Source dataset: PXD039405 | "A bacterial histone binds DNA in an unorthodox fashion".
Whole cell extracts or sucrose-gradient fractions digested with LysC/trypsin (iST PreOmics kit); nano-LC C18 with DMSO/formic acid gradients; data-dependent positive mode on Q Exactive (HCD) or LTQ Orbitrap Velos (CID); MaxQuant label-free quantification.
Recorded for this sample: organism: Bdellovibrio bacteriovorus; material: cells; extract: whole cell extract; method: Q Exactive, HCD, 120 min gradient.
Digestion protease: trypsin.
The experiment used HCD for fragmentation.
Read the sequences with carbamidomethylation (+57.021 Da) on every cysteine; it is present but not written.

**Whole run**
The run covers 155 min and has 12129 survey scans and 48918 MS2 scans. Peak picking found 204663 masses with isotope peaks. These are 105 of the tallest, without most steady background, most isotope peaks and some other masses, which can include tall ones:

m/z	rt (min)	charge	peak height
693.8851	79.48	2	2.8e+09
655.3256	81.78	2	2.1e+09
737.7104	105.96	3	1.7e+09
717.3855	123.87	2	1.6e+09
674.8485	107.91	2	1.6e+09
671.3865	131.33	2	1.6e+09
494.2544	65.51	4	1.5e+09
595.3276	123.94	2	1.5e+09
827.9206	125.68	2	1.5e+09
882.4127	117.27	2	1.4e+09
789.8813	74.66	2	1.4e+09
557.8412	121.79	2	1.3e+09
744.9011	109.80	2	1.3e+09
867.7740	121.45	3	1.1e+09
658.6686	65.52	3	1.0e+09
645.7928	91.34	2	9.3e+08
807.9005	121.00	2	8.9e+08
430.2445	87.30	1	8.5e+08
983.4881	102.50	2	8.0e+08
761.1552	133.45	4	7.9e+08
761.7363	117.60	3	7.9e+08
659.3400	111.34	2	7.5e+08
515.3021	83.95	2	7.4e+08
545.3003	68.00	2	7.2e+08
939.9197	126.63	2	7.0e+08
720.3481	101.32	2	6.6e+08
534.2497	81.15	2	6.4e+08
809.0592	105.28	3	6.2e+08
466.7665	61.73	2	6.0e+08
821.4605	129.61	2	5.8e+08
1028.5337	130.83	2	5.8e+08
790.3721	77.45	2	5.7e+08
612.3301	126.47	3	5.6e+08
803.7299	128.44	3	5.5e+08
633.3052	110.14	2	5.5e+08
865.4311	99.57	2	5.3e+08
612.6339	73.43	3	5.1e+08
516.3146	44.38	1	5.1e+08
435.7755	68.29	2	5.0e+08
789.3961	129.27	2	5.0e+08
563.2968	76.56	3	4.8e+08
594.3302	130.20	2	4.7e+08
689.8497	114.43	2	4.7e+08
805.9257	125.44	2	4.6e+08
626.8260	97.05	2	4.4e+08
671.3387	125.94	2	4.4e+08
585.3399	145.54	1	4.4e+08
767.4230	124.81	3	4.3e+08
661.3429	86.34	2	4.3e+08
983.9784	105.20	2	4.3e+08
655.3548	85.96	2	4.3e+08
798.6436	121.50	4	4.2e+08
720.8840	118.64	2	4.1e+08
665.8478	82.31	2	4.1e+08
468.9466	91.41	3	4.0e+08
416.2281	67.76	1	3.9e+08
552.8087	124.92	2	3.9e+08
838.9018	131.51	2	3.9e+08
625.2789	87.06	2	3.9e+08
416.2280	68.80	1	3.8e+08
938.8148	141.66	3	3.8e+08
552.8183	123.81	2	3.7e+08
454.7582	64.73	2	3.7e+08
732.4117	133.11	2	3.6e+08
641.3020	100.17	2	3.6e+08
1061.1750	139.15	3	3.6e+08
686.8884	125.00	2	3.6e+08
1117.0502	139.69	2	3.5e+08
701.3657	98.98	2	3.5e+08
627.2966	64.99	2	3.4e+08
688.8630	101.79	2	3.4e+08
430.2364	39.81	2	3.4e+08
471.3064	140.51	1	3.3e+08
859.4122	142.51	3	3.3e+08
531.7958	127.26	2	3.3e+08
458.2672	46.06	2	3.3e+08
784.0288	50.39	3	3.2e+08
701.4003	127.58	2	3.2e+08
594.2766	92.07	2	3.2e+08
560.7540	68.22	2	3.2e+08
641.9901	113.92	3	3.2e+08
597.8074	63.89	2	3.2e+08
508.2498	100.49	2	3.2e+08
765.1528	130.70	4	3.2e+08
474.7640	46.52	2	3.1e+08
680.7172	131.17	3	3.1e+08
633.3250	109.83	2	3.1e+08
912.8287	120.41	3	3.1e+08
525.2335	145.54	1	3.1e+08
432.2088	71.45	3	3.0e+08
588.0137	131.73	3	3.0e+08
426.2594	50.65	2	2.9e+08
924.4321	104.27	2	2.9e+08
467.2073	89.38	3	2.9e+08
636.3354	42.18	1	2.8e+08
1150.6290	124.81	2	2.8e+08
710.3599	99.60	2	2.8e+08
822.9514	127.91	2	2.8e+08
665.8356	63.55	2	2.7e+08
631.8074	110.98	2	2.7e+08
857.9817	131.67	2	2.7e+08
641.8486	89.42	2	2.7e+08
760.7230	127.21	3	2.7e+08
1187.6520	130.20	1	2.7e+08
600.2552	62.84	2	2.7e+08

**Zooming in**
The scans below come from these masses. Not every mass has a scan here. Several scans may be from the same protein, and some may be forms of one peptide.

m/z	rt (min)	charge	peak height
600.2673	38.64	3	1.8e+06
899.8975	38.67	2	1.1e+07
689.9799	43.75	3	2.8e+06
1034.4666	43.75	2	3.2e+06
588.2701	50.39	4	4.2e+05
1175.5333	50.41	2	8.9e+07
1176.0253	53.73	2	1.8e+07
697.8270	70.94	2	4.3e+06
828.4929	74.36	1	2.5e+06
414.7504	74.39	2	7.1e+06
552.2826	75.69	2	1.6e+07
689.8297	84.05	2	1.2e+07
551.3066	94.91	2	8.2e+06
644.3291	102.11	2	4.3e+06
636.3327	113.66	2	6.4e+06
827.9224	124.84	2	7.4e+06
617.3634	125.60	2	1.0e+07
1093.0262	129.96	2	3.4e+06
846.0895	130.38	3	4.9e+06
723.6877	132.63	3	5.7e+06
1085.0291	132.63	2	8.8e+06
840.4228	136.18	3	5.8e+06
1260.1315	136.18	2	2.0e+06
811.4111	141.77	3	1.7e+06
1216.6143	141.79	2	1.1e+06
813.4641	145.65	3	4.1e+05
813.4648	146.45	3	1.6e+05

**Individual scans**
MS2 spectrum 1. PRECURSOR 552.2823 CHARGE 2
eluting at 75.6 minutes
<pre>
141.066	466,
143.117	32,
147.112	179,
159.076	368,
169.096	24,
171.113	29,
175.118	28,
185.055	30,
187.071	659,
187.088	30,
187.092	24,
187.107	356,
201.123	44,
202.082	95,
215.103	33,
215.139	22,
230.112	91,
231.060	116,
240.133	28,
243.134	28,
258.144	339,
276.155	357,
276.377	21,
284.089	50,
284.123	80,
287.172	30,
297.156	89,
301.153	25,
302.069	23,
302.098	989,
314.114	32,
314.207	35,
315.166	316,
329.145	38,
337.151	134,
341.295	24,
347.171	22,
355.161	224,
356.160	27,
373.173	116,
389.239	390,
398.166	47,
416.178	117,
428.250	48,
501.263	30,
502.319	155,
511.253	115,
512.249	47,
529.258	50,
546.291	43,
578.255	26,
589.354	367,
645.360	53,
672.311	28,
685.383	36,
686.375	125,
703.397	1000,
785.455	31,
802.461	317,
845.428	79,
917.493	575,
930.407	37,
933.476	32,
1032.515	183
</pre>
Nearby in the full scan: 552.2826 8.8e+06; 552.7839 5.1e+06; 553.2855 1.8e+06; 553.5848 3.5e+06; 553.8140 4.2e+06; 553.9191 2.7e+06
Assignments: y1+ (147.112), a2+ (159.076), b2+ (187.071), internal DV-CO (187.107), internal SL (201.123), internal NS (202.082), internal DV (215.103), internal IE-CO (215.139), internal DD (231.060), internal IE (243.134), y2-H2O+ (258.144), y2+ (276.155), b3-H2O+ (284.089), internal NSL-H2O (297.156), b3+ (302.098), internal SLI (314.207), internal NSL (315.166), internal DVN (329.145), y3+ (389.239), internal DVNS (416.178), internal NSLI (428.250), y4+ (502.319), y5+ (589.354), y6-H2O+ (685.383), y6-NH3+ (686.375), y6+ (703.397), y7+ (802.461), y8+ (917.493), y9+ (1032.515)
Shortlist:
- ADDVNSLIEK, probability 99%
Source protein: Cyclic nucleotide-binding domain-containing protein (Bd2098, Q6MLB6)

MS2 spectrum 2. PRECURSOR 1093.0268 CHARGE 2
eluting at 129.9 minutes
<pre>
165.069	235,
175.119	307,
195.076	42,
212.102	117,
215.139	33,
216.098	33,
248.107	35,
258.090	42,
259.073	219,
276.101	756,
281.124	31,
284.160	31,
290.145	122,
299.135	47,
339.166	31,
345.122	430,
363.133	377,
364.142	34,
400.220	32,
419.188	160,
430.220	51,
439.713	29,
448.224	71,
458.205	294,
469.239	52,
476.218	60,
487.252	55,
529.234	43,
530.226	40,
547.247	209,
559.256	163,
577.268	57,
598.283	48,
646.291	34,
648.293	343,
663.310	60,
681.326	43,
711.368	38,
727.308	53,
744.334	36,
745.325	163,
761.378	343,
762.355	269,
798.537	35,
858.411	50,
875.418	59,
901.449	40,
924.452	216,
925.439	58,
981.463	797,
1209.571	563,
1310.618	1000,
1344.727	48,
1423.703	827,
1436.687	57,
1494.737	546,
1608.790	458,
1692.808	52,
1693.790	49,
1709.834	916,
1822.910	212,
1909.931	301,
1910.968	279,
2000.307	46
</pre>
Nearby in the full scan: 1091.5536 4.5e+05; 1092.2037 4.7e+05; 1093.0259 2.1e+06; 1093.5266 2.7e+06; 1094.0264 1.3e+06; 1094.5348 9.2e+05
Assignments: y1+ (175.119), b2-CH4SO+ (212.102), internal IT (215.139), internal QS (216.098), a2+ (248.107), b2-H2O+ (258.090), b2-NH3+ (259.073), b2+ (276.101), y2+ (290.145), b3-CH4SO+ (299.135), b3-H2O+ (345.122), b3+ (363.133), internal ITNA (400.220), y3+ (419.188), a4+ (448.224), b4-H2O+ (458.205), b4+ (476.218), y4-H2O+ (529.234), y4-NH3+ (530.226), y4+ (547.247), b5-H2O+ (559.256), b5+ (577.268), y5+ (648.293), b7-H2O+ (744.334), b7-NH3+ (745.325), y6+ (761.378), b8-NH3+ (858.411), b8+ (875.418), y7+ (924.452), y8+ (981.463), y10+ (1209.571), y11+ (1310.618), y12+ (1423.703), y13+ (1494.737), y14+ (1608.790), y15-NH3+ (1692.808), y15+ (1709.834), y16+ (1822.910), y17+ (1909.931)
Shortlist:
- M(+15.99)QSITNALTDLGYLTQEDR, probability 99%
Source protein: Cyclic nucleotide-binding domain-containing protein (Bd2098, Q6MLB6)

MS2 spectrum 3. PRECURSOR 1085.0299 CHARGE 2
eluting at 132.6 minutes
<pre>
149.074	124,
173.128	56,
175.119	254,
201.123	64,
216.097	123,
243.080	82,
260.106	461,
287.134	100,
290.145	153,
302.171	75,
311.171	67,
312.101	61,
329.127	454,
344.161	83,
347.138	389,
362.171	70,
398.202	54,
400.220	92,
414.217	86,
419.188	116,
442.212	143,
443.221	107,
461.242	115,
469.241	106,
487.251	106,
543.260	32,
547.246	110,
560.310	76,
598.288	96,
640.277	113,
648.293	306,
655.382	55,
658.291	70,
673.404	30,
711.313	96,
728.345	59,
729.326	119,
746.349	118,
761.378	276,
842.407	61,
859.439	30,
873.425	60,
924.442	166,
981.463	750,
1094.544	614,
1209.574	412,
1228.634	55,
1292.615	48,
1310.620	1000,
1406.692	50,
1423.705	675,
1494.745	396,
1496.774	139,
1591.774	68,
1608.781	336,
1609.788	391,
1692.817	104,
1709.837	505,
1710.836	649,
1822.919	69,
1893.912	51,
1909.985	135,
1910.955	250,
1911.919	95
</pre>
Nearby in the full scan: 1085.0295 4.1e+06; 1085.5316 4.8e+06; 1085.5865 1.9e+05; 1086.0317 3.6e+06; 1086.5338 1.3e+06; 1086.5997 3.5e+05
Against scan 2, the neutral mass is about 15.99 Da lighter. Shared peaks include that scan's y8+, y10+, y11+, y12+, y13+, y14+, y15+ and y16+. Moved by the same mass: scan 2's b2+ to 260.106, b3+ to 347.138, b8+ to 859.439.
Assignments: internal SI-CO (173.128), y1+ (175.119), internal SI (201.123), internal QS (216.097), b2-NH3+ (243.080), b2+ (260.106), internal TNA (287.134), y2+ (290.145), internal SIT (302.171), b3-H2O+ (329.127), b3+ (347.138), internal ITNA (400.220), y3+ (419.188), b4-H2O+ (442.212), b5-H2O+ (543.260), y4+ (547.246), y5+ (648.293), b6-NH3+ (658.291), b7-H2O+ (728.345), b7-NH3+ (729.326), b7+ (746.349), y6+ (761.378), b8-NH3+ (842.407), b8+ (859.439), y7+ (924.442), y8+ (981.463), y9+ (1094.544), y10+ (1209.574), y11-H2O+ (1292.615), y11+ (1310.620), y12+ (1423.705), y13+ (1494.745), y14+ (1608.781), y14+ M+1 (1609.788), y15-NH3+ (1692.817), y15+ (1709.837), y15+ M+1 (1710.836), y16+ (1822.919)
Shortlist:
- MQSITNALTDLGYLTQEDR, probability 99%
Source protein: Cyclic nucleotide-binding domain-containing protein (Bd2098, Q6MLB6)

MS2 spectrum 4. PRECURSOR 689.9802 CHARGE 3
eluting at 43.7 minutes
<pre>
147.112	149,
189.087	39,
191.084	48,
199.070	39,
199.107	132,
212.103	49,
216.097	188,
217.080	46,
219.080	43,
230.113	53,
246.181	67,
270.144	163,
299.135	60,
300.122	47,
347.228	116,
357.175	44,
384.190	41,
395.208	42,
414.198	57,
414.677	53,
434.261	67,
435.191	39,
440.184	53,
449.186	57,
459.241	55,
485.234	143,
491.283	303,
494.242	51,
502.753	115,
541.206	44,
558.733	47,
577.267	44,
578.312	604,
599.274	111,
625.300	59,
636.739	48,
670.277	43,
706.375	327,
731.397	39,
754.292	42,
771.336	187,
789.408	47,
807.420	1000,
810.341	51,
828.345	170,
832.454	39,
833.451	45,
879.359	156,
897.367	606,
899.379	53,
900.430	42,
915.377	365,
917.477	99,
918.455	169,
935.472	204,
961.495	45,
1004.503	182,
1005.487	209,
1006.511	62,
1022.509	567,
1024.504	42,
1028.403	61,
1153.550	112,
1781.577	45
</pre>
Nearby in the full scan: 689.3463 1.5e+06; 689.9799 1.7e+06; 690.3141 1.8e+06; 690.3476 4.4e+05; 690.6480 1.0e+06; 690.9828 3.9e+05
Assignments: y1+ (147.112), internal ST (189.087), internal SM-CO (191.084), b2+ (199.107), internal QT-H2O (212.103), internal SQ (216.097), internal SM (219.080), internal QT (230.113), y2+ (246.181), b3+ (270.144), y3+ (347.228), b4+ (357.175), internal PASGA (384.190), y8-H2O++ (395.208), b5+ (414.198), y4+ (434.261), y9-H2O++ (459.241), b6+ (485.234), y5+ (491.283), y10-H2O++ (502.753), y6+ (578.312), b7+ (599.274), y7+ (706.375), b9-NH3+ (754.292), y8-H2O+ (789.408), y8+ (807.420), b10-H2O+ (810.341), b10+ (828.345), b11-H2O+ (897.367), b11+ (915.377), y9-H2O+ (917.477), y9-NH3+ (918.455), y9+ (935.472), y10-H2O+ (1004.503), y10-NH3+ (1005.487), y10+ (1022.509), b12-H2O+ (1028.403), y11+ (1153.550)
Shortlist:
- TPASGANGDGSMSQTQSGSTVK, probability 98%
Source protein: Protease 1 (P15636, Achromobacter lyticus), a common contaminant

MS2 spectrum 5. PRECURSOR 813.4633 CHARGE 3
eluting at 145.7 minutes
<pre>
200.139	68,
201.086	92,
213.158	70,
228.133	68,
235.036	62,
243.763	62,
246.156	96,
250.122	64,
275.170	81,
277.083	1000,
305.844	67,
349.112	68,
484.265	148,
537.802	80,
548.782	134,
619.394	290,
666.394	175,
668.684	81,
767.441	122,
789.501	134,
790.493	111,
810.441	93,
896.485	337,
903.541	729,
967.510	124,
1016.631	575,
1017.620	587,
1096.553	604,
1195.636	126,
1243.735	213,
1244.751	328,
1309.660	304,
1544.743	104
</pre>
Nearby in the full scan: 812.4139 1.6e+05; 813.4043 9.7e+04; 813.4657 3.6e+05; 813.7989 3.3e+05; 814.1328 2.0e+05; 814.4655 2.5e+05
Assignments: internal NI-CO (200.139), internal EA (201.086), internal NI (228.133), y2+ (246.156), b9++ (484.265), b10++ (548.782), y5+ (619.394), b6+ (666.394), b7+ (767.441), y7+ (789.501), b8+ (896.485), y8+ (903.541), b9+ (967.510), y9+ (1016.631), b10+ (1096.553), b11+ (1195.636), b12+ (1309.660)
Shortlist:
- DRLPALTEAEVNILNGILLFAR, probability 99%
Source protein: Cyclic nucleotide-binding domain-containing protein (Bd2098, Q6MLB6)

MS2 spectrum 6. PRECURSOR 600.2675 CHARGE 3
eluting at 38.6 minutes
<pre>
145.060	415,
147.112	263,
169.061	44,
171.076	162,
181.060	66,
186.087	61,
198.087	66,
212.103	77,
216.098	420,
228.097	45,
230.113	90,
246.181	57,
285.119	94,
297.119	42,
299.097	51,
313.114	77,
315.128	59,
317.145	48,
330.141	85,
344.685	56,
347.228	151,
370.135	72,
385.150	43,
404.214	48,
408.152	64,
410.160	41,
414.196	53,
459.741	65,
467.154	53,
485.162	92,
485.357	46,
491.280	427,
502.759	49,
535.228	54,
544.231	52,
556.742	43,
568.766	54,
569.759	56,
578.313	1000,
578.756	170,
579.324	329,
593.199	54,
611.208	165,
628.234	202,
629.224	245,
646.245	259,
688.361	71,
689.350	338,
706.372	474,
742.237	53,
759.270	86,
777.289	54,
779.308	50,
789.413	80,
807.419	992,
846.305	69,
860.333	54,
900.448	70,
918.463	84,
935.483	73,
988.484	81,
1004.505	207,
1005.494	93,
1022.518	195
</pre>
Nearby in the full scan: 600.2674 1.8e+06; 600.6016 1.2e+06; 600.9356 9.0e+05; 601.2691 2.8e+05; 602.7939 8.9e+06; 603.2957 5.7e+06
Against scan 4, the neutral mass is about 269.14 Da lighter. Recurring here: scan 4's y2+, y3+, y5+, y6+, y7+, y8+, y9+ and y10+. Shifted by that mass: scan 4's b5+ to 145.060 (b2+ here), b6+ to 216.098 (b3+ here), b7+ to 330.141 (b4+ here), b11+ to 646.245 (b8+ here).
Assignments: b2+ (145.060), y1+ (147.112), internal AN (186.087), b3-H2O+ (198.087), internal QT-H2O (212.103), b3+ (216.098), internal QT (230.113), y2+ (246.181), b4-NH3+ (313.114), internal SQT (317.145), b4+ (330.141), y7-H2O++ (344.685), y3+ (347.228), b5-NH3+ (370.135), y8++ (404.214), b6-NH3+ (485.162), y5+ (491.280), y10-H2O++ (502.759), y11-NH3++ (568.766), y6+ (578.313), b8-H2O+ (628.234), b8-NH3+ (629.224), b8+ (646.245), y7-H2O+ (688.361), y7-NH3+ (689.350), y7+ (706.372), b9-H2O+ (759.270), b9+ (777.289), y8-H2O+ (789.413), y8+ (807.419), b10-H2O+ (846.305), y9-NH3+ (918.463), y9+ (935.483), y10-H2O+ (1004.505), y10-NH3+ (1005.494), y10+ (1022.518)
Shortlist:
- SGANGDGSMSQTQSGSTVK, probability 99%
Source protein: Protease 1 (P15636, Achromobacter lyticus), a common contaminant

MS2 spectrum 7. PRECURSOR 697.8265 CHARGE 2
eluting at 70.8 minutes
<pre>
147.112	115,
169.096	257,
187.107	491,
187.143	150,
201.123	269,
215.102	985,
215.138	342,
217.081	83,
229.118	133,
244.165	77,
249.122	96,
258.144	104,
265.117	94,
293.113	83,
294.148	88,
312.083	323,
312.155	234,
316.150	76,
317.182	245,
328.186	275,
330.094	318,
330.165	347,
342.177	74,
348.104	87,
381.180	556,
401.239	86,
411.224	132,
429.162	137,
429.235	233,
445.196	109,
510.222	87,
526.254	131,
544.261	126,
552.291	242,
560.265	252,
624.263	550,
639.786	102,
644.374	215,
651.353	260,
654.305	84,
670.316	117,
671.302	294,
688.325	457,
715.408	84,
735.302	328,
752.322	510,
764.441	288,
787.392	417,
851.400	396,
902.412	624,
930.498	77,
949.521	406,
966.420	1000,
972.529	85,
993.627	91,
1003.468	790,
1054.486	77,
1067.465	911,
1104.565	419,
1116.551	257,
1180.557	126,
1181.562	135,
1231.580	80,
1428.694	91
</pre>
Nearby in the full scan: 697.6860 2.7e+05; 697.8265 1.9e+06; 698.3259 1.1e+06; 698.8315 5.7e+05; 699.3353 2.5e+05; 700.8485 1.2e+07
Assignments: y1+ (147.112), a2+ (187.107), internal LT-CO (187.143), internal DL-CO (201.123), b2+ (215.102), internal LT (215.138), internal TD (217.081), internal DL (229.118), y2+ (294.148), internal DLT-H2O (312.155), internal TDV (316.150), y3-CH4SO+ (317.182), b3+ (328.186), internal DLT (330.165), internal VQN (342.177), y3+ (381.180), a4+ (401.239), b4-H2O+ (411.224), b4+ (429.235), y4+ (510.222), b5-H2O+ (526.254), b5+ (544.261), y5-CH4SO+ (560.265), y5+ (624.263), y11-NH3++ (639.786), y6-CH4SO+ (688.325), y6-NH3+ (735.302), y6+ (752.322), y7-CH4SO+ (787.392), y7+ (851.400), y8+ (966.420), y9-CH4SO+ (1003.468), y9+ (1067.465), y10-CH4SO+ (1116.551), y10+ (1180.557), y10+ M+1 (1181.562), y11-CH4SO+ (1231.580)
Shortlist:
- VDLTDVQNESM(+15.99)K, probability 99%
Source protein: Cyclic nucleotide-binding domain-containing protein (Bd2098, Q6MLB6)

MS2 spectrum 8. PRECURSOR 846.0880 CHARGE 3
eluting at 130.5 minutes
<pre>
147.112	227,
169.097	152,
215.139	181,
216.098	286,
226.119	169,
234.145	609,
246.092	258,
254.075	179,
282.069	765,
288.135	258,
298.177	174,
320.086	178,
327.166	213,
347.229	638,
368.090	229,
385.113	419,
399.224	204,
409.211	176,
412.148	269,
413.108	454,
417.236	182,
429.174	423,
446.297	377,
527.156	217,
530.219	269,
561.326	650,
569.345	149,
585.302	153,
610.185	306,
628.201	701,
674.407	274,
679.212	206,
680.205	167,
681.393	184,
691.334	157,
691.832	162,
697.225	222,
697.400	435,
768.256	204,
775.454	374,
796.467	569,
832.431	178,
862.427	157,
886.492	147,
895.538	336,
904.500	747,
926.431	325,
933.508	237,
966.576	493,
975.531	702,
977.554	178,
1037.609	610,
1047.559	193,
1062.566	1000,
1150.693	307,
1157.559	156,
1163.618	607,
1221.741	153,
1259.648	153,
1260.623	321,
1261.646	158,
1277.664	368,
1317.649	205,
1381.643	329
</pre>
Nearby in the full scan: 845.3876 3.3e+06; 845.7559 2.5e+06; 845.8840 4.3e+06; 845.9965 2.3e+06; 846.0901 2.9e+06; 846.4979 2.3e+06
Assignments: -
Shortlist: unidentified

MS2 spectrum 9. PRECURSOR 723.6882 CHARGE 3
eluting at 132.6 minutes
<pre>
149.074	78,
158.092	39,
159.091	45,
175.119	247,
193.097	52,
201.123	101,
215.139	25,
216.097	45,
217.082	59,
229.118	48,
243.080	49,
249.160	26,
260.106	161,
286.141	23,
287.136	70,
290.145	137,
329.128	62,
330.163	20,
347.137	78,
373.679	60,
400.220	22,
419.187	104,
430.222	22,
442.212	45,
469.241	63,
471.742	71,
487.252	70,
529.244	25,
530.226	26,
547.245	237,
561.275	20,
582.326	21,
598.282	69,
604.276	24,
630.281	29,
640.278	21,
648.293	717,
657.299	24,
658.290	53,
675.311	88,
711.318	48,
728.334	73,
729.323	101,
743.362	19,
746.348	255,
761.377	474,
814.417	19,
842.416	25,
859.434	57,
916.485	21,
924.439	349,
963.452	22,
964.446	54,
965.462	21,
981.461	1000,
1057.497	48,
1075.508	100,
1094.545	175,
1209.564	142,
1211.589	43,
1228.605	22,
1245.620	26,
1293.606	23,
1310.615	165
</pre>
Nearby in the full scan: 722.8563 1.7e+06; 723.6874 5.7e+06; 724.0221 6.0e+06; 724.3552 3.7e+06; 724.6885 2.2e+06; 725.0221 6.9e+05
The same neutral mass as scan 3, at another charge and at about the same time. The peaks in common include that scan's y4+, y5+, y6+, y7+, y8+, y9+, y10+ and y11+.
Assignments: y1-NH3+ (158.092), y1+ (175.119), internal SI (201.123), internal IT (215.139), internal QS (216.097), internal TD (217.082), internal DL (229.118), b2-NH3+ (243.080), b2+ (260.106), internal DLG (286.141), internal TNA (287.136), y2+ (290.145), b3-H2O+ (329.128), internal LTD (330.163), b3+ (347.137), internal ITNA (400.220), y3+ (419.187), b4-H2O+ (442.212), y4+ (547.245), y5-H2O+ (630.281), y5+ (648.293), b6-H2O+ (657.299), b6-NH3+ (658.290), b6+ (675.311), b7-H2O+ (728.334), b7-NH3+ (729.323), y6-H2O+ (743.362), b7+ (746.348), y6+ (761.377), b8+ (859.434), y7+ (924.439), y8-H2O+ (963.452), y8+ (981.461), b10-H2O+ (1057.497), b10+ (1075.508), y9+ (1094.545), y10+ (1209.564), b12+ (1245.620), y11+ (1310.615)
Shortlist:
- MQSITNALTDLGYLTQEDR, probability 99%
Source protein: Cyclic nucleotide-binding domain-containing protein (Bd2098, Q6MLB6)

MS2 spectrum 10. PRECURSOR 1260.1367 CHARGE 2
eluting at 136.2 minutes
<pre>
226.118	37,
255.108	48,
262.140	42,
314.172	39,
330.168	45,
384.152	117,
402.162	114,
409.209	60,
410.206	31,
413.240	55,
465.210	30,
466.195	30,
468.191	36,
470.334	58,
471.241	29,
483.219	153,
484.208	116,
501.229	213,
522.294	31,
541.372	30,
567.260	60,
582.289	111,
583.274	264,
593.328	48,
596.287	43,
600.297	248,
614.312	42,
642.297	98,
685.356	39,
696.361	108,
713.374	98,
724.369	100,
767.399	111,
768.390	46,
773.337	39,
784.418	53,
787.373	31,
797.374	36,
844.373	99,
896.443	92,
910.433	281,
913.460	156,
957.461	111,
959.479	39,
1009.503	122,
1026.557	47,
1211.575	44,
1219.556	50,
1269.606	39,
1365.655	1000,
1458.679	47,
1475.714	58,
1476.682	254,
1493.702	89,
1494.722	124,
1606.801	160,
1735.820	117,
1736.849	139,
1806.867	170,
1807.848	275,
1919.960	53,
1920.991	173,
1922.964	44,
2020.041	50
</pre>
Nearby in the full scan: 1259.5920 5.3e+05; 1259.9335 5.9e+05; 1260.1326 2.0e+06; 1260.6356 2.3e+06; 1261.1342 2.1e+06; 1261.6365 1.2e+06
Assignments: internal QP (226.118), b3-H2O+ (255.108), y2+ (262.140), internal IAE (314.172), internal TEV (330.168), b4-H2O+ (384.152), b4+ (402.162), y3+ (409.209), internal VIAE (413.240), b5-H2O+ (483.219), b5-NH3+ (484.208), b5+ (501.229), y4+ (522.294), b6-H2O+ (582.289), b6-NH3+ (583.274), y5+ (593.328), b6+ (600.297), b7-NH3+ (696.361), b7+ (713.374), y6+ (724.369), b8-NH3+ (767.399), b8+ (784.418), b9-NH3+ (896.443), y8+ (910.433), b9+ (913.460), y9+ (1009.503), b10+ (1026.557), y11+ (1211.575), y13+ (1365.655), y14-H2O+ (1475.714), y14-NH3+ (1476.682), y14+ (1493.702), y15+ (1606.801), y16+ (1735.820), y17+ (1806.867), y18+ (1919.960)
Shortlist:
- GNTEVVIAEIQPGAMVGEMALFDK, probability 90%
Source protein: Cyclic nucleotide-binding domain-containing protein (Bd2098, Q6MLB6)

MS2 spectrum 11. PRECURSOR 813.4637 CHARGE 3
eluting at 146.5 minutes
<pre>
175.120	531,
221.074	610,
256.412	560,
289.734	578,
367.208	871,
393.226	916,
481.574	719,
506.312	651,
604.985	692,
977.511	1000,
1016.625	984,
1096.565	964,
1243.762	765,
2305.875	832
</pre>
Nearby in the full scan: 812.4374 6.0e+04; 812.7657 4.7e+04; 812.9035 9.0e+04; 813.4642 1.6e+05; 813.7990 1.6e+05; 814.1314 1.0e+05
Assignments: y1+ (175.120), b3-H2O+ (367.208), y3+ (393.226), y4+ (506.312), y9+ (1016.625), b10+ (1096.565), y11+ (1243.762)
Shortlist:
- DRLPALTEAEVNILNGILLFAR, probability 90%
Source protein: Cyclic nucleotide-binding domain-containing protein (Bd2098, Q6MLB6)

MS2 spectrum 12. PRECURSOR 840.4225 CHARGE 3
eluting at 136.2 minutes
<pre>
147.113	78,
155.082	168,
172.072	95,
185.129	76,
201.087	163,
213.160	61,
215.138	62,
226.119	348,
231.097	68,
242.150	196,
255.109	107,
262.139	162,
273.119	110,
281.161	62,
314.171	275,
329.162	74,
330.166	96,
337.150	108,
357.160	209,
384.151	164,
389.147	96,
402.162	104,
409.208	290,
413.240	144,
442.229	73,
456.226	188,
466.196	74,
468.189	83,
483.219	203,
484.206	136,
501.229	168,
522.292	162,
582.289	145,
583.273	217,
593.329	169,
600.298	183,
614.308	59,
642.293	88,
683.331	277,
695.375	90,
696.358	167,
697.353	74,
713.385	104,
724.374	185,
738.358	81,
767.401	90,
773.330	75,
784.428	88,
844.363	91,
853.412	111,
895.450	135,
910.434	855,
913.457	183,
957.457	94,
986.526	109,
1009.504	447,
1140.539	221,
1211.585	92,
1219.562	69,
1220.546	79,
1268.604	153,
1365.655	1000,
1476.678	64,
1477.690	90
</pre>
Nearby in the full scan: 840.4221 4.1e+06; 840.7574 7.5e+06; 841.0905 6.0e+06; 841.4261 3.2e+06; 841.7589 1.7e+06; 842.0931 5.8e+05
Same neutral mass as scan 10, in a different charge state and at about the same time. Recurring here: scan 10's y3+, y4+, y5+, y6+, y8+, y9+, y11+ and y13+.
Assignments: y1+ (147.113), internal PG (155.082), b2+ (172.072), internal IA (185.129), internal AE (201.087), internal VI (213.160), internal QP (226.119), internal TE (231.097), internal IQ (242.150), b3-H2O+ (255.109), y2+ (262.139), b3+ (273.119), internal IAE (314.171), internal TEV (330.166), internal PGAM (357.160), b4-H2O+ (384.151), internal GEMA (389.147), b4+ (402.162), y3+ (409.208), internal VIAE (413.240), internal AEIQ (442.229), internal PGAMV (456.226), b5-H2O+ (483.219), b5-NH3+ (484.206), b5+ (501.229), y4+ (522.292), b6-H2O+ (582.289), b6-NH3+ (583.273), y5+ (593.329), b6+ (600.298), y13++ (683.331), b7-H2O+ (695.375), b7-NH3+ (696.358), b7+ (713.385), y6+ (724.374), y14-H2O++ (738.358), y7+ (853.412), b9-H2O+ (895.450), y8+ (910.434), b9+ (913.457), y9+ (1009.504), y10+ (1140.539), y11+ (1211.585), y12+ (1268.604), y13+ (1365.655), y14-NH3+ (1476.678), y14-NH3+ M+1 (1477.690)
Shortlist:
- GNTEVVIAEIQPGAMVGEMALFDK, probability 99%
Source protein: Cyclic nucleotide-binding domain-containing protein (Bd2098, Q6MLB6)

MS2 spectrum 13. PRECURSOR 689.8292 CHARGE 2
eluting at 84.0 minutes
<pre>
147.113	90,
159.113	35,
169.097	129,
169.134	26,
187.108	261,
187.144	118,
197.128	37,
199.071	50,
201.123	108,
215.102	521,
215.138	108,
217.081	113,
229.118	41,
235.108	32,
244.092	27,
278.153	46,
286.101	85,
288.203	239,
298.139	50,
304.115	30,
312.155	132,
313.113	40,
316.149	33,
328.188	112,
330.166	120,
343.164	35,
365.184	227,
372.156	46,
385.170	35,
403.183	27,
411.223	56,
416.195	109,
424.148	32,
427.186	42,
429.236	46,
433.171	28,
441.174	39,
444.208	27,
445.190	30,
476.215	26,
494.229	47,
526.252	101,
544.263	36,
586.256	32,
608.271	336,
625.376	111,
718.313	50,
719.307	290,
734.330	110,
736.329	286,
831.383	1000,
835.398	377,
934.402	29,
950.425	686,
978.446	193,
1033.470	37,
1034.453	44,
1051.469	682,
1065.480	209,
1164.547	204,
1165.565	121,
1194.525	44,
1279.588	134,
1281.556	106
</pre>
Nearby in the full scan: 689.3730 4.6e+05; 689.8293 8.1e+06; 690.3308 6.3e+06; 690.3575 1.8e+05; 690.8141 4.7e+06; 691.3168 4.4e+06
Against scan 7, this peptide measures about 15.99 Da lighter. Recurring here: scan 7's b2+, b3+, b4+, b5+ and y1+. Moved by the same mass: scan 7's y2+ to 278.153, y3+ to 365.184, y4+ to 494.229, y5+ to 608.271, y6+ to 736.329.
Assignments: y1+ (147.113), a2+ (187.108), internal LT-CO (187.144), internal LT-H2O (197.128), internal TD-H2O (199.071), internal DL-CO (201.123), b2+ (215.102), internal LT (215.138), internal TD (217.081), internal DL (229.118), internal NE (244.092), y2+ (278.153), internal TDV-H2O (298.139), internal DLT-H2O (312.155), internal TDV (316.149), b3+ (328.188), internal DLT (330.166), internal DVQ (343.164), y3+ (365.184), b4-H2O+ (411.223), b4+ (429.236), internal TDVQ (444.208), internal DLTD (445.190), y4-H2O+ (476.215), y4+ (494.229), b5-H2O+ (526.252), b5+ (544.263), y5+ (608.271), y6-H2O+ (718.313), y6-NH3+ (719.307), y6+ (736.329), y7+ (835.398), y8+ (950.425), y9-H2O+ (1033.470), y9-NH3+ (1034.453), y9+ (1051.469), y10+ (1164.547), y11+ (1279.588)
Shortlist:
- VDLTDVQNESMK, probability 99%
Source protein: Cyclic nucleotide-binding domain-containing protein (Bd2098, Q6MLB6)

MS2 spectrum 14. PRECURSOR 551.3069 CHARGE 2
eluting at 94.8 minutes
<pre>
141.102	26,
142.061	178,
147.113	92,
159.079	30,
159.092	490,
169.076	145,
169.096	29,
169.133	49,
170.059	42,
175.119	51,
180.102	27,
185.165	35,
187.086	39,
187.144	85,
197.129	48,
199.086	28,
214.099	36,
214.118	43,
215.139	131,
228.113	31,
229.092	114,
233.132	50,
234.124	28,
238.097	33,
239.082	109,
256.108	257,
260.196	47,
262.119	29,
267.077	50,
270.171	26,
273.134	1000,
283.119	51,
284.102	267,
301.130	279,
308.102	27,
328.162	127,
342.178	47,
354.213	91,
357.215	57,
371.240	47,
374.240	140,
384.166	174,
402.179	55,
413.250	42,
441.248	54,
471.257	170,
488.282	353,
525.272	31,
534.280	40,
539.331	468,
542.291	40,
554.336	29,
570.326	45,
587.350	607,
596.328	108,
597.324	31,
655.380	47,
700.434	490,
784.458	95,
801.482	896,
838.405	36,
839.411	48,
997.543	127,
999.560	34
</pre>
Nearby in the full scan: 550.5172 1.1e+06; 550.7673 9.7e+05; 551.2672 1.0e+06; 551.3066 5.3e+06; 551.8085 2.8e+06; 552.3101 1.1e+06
Assignments: y1+ (147.113), immonium W (159.092), internal TI-CO (187.144), internal TI-H2O (197.129), internal VN (214.118), internal TI (215.139), internal NN (229.092), y2+ (260.196), a2+ (273.134), b2-H2O+ (283.119), b2-NH3+ (284.102), b2+ (301.130), internal VNN (328.162), internal NNL (342.178), y3-NH3+ (357.215), y3+ (374.240), b3-H2O+ (384.166), b3+ (402.179), internal IVNN (441.248), y4-NH3+ (471.257), y4+ (488.282), y5-NH3+ (570.326), y5+ (587.350), y6+ (700.434), y7-NH3+ (784.458), y7+ (801.482)
Shortlist:
- NWTIVNNLK, probability 99%
Source protein: Cyclic nucleotide-binding domain-containing protein (Bd2098, Q6MLB6)

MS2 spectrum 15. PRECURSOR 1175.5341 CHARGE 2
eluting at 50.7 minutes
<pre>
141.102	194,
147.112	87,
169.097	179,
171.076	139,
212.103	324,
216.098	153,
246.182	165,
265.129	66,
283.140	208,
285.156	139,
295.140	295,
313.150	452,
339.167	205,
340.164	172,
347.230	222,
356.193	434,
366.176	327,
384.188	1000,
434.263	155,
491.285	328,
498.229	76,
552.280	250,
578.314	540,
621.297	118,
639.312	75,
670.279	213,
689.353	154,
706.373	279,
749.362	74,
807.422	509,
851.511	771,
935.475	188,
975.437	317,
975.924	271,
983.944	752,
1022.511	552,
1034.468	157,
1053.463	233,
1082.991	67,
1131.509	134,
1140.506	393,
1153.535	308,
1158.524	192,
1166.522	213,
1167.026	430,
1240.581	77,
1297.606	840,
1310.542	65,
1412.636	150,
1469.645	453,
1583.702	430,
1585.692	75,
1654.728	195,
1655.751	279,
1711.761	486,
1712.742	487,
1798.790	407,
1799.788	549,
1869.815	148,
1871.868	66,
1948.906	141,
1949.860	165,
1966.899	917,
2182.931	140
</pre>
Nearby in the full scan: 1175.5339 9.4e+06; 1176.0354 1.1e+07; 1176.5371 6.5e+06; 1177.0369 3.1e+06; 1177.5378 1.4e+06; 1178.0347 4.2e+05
Against scan 4, this peptide measures about 282.13 Da heavier. The peaks in common include that scan's y3+, y4+, y5+, y6+, y7+, y8+, y9+ and y10+. Shifted by that mass: that scan's b3+ to 552.280 (b6+ here), b4+ to 639.312 (b7+ here).
Assignments: a2+ (141.102), y1+ (147.112), b2+ (169.097), internal PN (212.103), internal NT (216.098), y2+ (246.182), b3-H2O+ (265.129), b3+ (283.140), internal PNT-H2O (295.140), internal PNT (313.150), y3+ (347.230), a4+ (356.193), b4-H2O+ (366.176), b4+ (384.188), y4+ (434.263), y5+ (491.285), internal PASGAN (498.229), b6+ (552.280), y6+ (578.314), b7-H2O+ (621.297), b7+ (639.312), y7-NH3+ (689.353), y7+ (706.373), b9-H2O+ (749.362), y8+ (807.422), y9+ (935.475), y21-NH3++ (975.437), y21++ (983.944), y10+ (1022.511), y22++ (1034.468), b12+ (1053.463), y24-NH3++ (1131.509), precursor-H2O++ (1166.522), precursor-NH3++ (1167.026), y12+ (1240.581), y13+ (1297.606), b15-H2O+ (1310.542), y14+ (1412.636), y15+ (1469.645), y16+ (1583.702), y17+ (1654.728), y18+ (1711.761), y19+ (1798.790), y19+ M+1 (1799.788), y20+ (1869.815), y21-NH3+ (1949.860), y21+ (1966.899)
Shortlist:
- APNTPASGANGDGSMSQTQSGSTVK, probability 99%
Source protein: Protease 1 (P15636, Achromobacter lyticus), a common contaminant

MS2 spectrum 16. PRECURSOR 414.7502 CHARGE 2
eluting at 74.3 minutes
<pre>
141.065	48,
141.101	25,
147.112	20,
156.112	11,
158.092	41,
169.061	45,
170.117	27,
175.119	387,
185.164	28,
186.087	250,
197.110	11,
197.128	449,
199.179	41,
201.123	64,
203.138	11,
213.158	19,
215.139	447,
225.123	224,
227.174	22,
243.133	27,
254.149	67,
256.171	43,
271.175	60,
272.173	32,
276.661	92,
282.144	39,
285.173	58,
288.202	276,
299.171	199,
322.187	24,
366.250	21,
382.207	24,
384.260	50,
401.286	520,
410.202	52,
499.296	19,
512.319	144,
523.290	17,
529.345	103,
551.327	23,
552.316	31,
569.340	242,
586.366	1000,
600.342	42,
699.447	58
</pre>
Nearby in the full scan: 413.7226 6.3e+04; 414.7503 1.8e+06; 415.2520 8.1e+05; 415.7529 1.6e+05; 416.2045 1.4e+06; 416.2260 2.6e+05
Assignments: y1-NH3+ (158.092), y1+ (175.119), internal GQ (186.087), internal LI-CO (199.179), a2+ (215.139), b2-H2O+ (225.123), internal LI (227.174), b2+ (243.133), y2-NH3+ (271.175), b3-H2O+ (282.144), y5-NH3++ (285.173), y2+ (288.202), internal LGQ (299.171), y3-NH3+ (384.260), y3+ (401.286), b4-H2O+ (410.202), y4-NH3+ (512.319), b5-H2O+ (523.290), y4+ (529.345), y5-NH3+ (569.340), y5+ (586.366), y6+ (699.447)
Shortlist:
- ELGQLIR, probability 99%
Source protein: Cyclic nucleotide-binding domain-containing protein (Bd2098, Q6MLB6)

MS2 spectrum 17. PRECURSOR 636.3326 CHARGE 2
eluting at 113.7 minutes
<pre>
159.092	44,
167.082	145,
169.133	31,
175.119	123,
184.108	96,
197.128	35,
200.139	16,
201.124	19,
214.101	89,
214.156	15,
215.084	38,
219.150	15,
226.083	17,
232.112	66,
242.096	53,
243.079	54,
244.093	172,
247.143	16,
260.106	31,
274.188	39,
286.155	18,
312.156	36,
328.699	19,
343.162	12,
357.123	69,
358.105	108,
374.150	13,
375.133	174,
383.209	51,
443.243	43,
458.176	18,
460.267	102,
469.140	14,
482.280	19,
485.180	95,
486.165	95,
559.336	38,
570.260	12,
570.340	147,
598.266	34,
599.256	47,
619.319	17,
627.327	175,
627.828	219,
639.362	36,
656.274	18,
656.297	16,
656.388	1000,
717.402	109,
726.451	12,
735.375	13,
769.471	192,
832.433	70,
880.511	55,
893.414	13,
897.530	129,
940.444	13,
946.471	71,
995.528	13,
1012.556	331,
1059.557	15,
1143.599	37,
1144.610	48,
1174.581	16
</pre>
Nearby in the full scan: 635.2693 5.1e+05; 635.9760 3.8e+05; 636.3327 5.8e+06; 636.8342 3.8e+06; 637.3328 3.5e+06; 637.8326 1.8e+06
Assignments: immonium W (159.092), internal PV-CO (169.133), y1+ (175.119), internal PV (197.128), a2+ (232.112), b2-H2O+ (242.096), b2-NH3+ (243.079), internal DQ (244.093), b2+ (260.106), y2+ (274.188), internal VW (286.155), y5++ (328.699), b3-H2O+ (357.123), b3-NH3+ (358.105), b3+ (375.133), internal PVW (383.209), y3-NH3+ (443.243), y3+ (460.267), internal PVWV (482.280), b4-H2O+ (485.180), b4-NH3+ (486.165), y4+ (559.336), b5-H2O+ (598.266), b5-NH3+ (599.256), precursor-H2O++ (627.327), precursor-H2O++ M+1 (627.828), y5-NH3+ (639.362), y5+ (656.388), y6+ (769.471), y7-NH3+ (880.511), y7+ (897.530), y8-NH3+ (995.528), y8+ (1012.556), y9+ (1143.599), y9+ M+1 (1144.610)
Shortlist:
- QMDQLPVWVR, probability 99%
Source protein: Cyclic nucleotide-binding domain-containing protein (Bd2098, Q6MLB6)
Another precursor seems to contribute: VDLNDFPANLR (2+), giving y5+ (570.340), y6+ (717.402), y7+ (832.433), y8+ (946.471), y9+ (1059.557), y10+ (1174.581)

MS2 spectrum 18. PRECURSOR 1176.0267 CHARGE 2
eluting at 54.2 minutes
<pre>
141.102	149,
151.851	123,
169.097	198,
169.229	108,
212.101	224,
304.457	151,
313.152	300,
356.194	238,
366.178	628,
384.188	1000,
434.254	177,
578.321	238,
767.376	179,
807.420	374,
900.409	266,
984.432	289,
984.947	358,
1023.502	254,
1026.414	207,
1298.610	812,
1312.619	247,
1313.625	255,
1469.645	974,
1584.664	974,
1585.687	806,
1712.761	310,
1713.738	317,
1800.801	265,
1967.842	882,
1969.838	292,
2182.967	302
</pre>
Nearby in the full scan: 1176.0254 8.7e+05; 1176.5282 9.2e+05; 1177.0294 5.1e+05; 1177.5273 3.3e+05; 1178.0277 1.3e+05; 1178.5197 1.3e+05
Assignments: a2+ (141.102), b2+ (169.097), internal PN (212.101), internal PNT (313.152), a4+ (356.194), b4-H2O+ (366.178), b4+ (384.188), y4+ (434.254), y6+ (578.321), b9+ (767.376), y8+ (807.420), y21++ (984.432), y10+ (1023.502), y13+ (1298.610), y16+ (1584.664), y18+ (1712.761), y21+ (1967.842), y23+ (2182.967)
Shortlist:
- APNTPASGANGDGSMSQ(+0.98)TQSGSTVK, probability 45%
- APNTPASGAN(+0.98)GDGSMSQTQSGSTVK, probability 45%
Source protein: Protease 1 (P15636, Achromobacter lyticus), a common contaminant

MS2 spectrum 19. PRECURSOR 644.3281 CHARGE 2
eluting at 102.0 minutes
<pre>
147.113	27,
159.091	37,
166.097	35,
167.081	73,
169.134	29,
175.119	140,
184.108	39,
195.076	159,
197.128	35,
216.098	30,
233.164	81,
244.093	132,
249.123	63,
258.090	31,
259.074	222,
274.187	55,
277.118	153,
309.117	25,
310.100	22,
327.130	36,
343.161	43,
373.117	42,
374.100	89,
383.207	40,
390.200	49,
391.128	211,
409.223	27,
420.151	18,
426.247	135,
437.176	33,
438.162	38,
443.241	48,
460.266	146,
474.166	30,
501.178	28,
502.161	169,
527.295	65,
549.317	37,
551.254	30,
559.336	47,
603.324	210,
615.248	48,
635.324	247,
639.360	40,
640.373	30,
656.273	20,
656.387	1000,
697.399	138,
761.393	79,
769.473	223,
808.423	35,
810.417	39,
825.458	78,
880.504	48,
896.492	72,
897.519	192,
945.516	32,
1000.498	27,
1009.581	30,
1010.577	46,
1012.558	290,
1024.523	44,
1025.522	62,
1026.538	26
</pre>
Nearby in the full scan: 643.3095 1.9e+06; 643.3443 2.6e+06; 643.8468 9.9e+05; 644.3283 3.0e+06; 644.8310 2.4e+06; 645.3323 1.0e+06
Compared with scan 17, this peptide measures about 15.99 Da heavier. Shared peaks include scan 17's y1+, y2+, y3+, y4+, y5+, y6+, y7+ and y8+. Shifted by that mass: scan 17's b3+ to 391.128.
Assignments: immonium W (159.091), internal PV-CO (169.134), y1+ (175.119), internal PV (197.128), internal DQ-CO (216.098), internal DQ (244.093), b2-H2O+ (258.090), b2-NH3+ (259.074), y2+ (274.187), b3-CH4SO+ (327.130), b3-H2O+ (373.117), b3-NH3+ (374.100), internal PVW (383.207), b3+ (391.128), y3-NH3+ (443.241), y3+ (460.266), b4-H2O+ (501.178), b4-NH3+ (502.161), y4+ (559.336), b5-NH3+ (615.248), precursor-H2O++ (635.324), y5-NH3+ (639.360), y5+ (656.387), y6+ (769.473), y7-NH3+ (880.504), y7+ (897.519), y8+ (1012.558)
Shortlist:
- QM(+15.99)DQLPVWVR, probability 99%
Source protein: Cyclic nucleotide-binding domain-containing protein (Bd2098, Q6MLB6)

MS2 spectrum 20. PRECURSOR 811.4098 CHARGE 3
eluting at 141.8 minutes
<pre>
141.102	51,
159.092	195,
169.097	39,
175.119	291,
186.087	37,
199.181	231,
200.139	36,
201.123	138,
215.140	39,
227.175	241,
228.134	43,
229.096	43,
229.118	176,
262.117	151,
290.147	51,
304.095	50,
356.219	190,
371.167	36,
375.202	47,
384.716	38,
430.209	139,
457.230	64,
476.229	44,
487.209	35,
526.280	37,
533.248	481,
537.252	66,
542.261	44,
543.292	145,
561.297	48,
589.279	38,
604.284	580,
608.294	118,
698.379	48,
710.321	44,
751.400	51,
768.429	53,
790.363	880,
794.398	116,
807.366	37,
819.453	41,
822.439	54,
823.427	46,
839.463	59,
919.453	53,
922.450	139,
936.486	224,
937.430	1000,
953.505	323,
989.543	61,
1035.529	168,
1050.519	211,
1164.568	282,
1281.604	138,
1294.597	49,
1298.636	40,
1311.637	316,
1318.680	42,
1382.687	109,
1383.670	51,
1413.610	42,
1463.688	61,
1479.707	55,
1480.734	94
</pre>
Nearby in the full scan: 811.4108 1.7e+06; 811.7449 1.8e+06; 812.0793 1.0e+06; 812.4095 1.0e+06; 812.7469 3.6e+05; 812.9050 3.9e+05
Assignments: internal PA-CO (141.102), immonium W (159.092), internal PA (169.097), y1+ (175.119), internal NA (186.087), a2+ (199.181), internal LN-CO (200.139), b2+ (227.175), internal LN (228.134), internal FN (262.117), y2+ (290.147), b3+ (356.219), internal NNAA (371.167), internal FNL (375.202), internal NPAF (430.209), y3+ (476.229), y4+ (533.248), internal PAFNL (543.292), y5+ (604.284), b7-NH3+ (751.400), b7+ (768.429), y6+ (790.363), b8-NH3+ (822.439), b8+ (839.463), b9-NH3+ (936.486), y7+ (937.430), b9+ (953.505), y8+ (1050.519), y9+ (1164.568), y10-NH3+ (1294.597), y10+ (1311.637), y12+ (1479.707)
Shortlist:
- LLELNNAANPAFNLFWAGWDR, probability 99%
Source protein: Protease 1 (P15636, Achromobacter lyticus), a common contaminant

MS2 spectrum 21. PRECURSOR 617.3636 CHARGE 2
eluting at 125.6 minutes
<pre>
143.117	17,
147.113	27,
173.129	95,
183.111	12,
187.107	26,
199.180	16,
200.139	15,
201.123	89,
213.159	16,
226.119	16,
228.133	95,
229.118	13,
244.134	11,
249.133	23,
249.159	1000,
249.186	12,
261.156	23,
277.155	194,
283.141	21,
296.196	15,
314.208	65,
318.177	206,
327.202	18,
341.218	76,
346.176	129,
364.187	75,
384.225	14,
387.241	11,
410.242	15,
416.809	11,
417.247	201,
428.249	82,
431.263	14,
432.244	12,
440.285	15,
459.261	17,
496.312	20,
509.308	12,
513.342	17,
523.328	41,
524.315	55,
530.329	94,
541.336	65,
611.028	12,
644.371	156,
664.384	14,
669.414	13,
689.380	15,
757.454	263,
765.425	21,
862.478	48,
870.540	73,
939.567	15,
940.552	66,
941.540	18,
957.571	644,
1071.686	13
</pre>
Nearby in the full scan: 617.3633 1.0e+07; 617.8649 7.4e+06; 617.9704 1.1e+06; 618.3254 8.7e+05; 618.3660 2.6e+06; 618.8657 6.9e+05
Assignments: y1+ (147.113), internal IS-CO (173.129), internal IS-H2O (183.111), internal LN-CO (200.139), internal IS (201.123), internal LV (213.159), internal LN (228.133), a2+ (249.159), y2+ (261.156), b2+ (277.155), internal ISI-H2O (296.196), internal ISI (314.208), y3+ (318.177), internal NLV (327.202), internal ILN (341.218), b3-H2O+ (346.176), b3+ (364.187), internal NLVG (384.225), y4+ (417.247), internal SILN (428.249), internal LNLV (440.285), b4-H2O+ (459.261), y5+ (530.329), y6+ (644.371), y7+ (757.454), y8+ (870.540), y9-H2O+ (939.567), y9-NH3+ (940.552), y9+ (957.571)
Shortlist:
- YISILNLVGNK, probability 99%
Source protein: Cyclic nucleotide-binding domain-containing protein (Bd2098, Q6MLB6)

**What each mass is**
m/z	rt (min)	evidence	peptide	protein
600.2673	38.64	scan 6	SGANGDGSMSQTQSGSTVK	Protease 1 (P15636) of Achromobacter lyticus, a contaminant
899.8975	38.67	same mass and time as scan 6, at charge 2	SGANGDGSMSQTQSGSTVK	Protease 1 (P15636) of Achromobacter lyticus, a contaminant
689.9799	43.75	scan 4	TPASGANGDGSMSQTQSGSTVK	Protease 1 (P15636) of Achromobacter lyticus, a contaminant
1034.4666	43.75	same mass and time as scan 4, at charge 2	TPASGANGDGSMSQTQSGSTVK	Protease 1 (P15636) of Achromobacter lyticus, a contaminant
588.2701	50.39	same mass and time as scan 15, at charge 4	APNTPASGANGDGSMSQTQSGSTVK	Protease 1 (P15636) of Achromobacter lyticus, a contaminant
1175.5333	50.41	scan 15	APNTPASGANGDGSMSQTQSGSTVK	Protease 1 (P15636) of Achromobacter lyticus, a contaminant
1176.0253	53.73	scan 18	APNTPASGANGDGSMSQ(+0.98)TQSGSTVK (site uncertain)	Protease 1 (P15636) of Achromobacter lyticus, a contaminant
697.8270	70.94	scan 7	VDLTDVQNESM(+15.99)K	Cyclic nucleotide-binding domain-containing protein (Q6MLB6)
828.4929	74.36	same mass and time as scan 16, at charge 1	ELGQLIR	Cyclic nucleotide-binding domain-containing protein (Q6MLB6)
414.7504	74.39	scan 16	ELGQLIR	Cyclic nucleotide-binding domain-containing protein (Q6MLB6)
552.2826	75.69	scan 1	ADDVNSLIEK	Cyclic nucleotide-binding domain-containing protein (Q6MLB6)
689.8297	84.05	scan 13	VDLTDVQNESMK	Cyclic nucleotide-binding domain-containing protein (Q6MLB6)
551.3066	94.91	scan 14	NWTIVNNLK	Cyclic nucleotide-binding domain-containing protein (Q6MLB6)
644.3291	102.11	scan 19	QM(+15.99)DQLPVWVR	Cyclic nucleotide-binding domain-containing protein (Q6MLB6)
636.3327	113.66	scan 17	QMDQLPVWVR	Cyclic nucleotide-binding domain-containing protein (Q6MLB6)
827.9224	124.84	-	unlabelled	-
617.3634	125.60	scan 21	YISILNLVGNK	Cyclic nucleotide-binding domain-containing protein (Q6MLB6)
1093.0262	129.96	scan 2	M(+15.99)QSITNALTDLGYLTQEDR	Cyclic nucleotide-binding domain-containing protein (Q6MLB6)
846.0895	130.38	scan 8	unlabelled	-
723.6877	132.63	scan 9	MQSITNALTDLGYLTQEDR	Cyclic nucleotide-binding domain-containing protein (Q6MLB6)
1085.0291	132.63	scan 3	MQSITNALTDLGYLTQEDR	Cyclic nucleotide-binding domain-containing protein (Q6MLB6)
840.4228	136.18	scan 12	GNTEVVIAEIQPGAMVGEMALFDK	Cyclic nucleotide-binding domain-containing protein (Q6MLB6)
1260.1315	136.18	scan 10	GNTEVVIAEIQPGAMVGEMALFDK	Cyclic nucleotide-binding domain-containing protein (Q6MLB6)
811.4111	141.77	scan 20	LLELNNAANPAFNLFWAGWDR	Protease 1 (P15636) of Achromobacter lyticus, a contaminant
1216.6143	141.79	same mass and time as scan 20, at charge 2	LLELNNAANPAFNLFWAGWDR	Protease 1 (P15636) of Achromobacter lyticus, a contaminant
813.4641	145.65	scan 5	DRLPALTEAEVNILNGILLFAR	Cyclic nucleotide-binding domain-containing protein (Q6MLB6)
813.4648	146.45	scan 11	DRLPALTEAEVNILNGILLFAR	Cyclic nucleotide-binding domain-containing protein (Q6MLB6)

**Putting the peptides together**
- Scans 1, 2, 3, 5, 7, 9, 10, 11, 12, 13, 14, 16, 17, 19 and 21: 9 peptides of Cyclic nucleotide-binding domain-containing protein (Bd2098, Q6MLB6). These scans cover residues 38-61, 87-96, 134-144, 176-194, 226-247, 259-287 and 315-323 of its 327 residues.
- Scans 4, 6, 15, 18 and 20: 4 peptides of Protease 1 (P15636, Achromobacter lyticus), a common contaminant. These scans cover residues 287-311 and 321-341 of its 653 residues.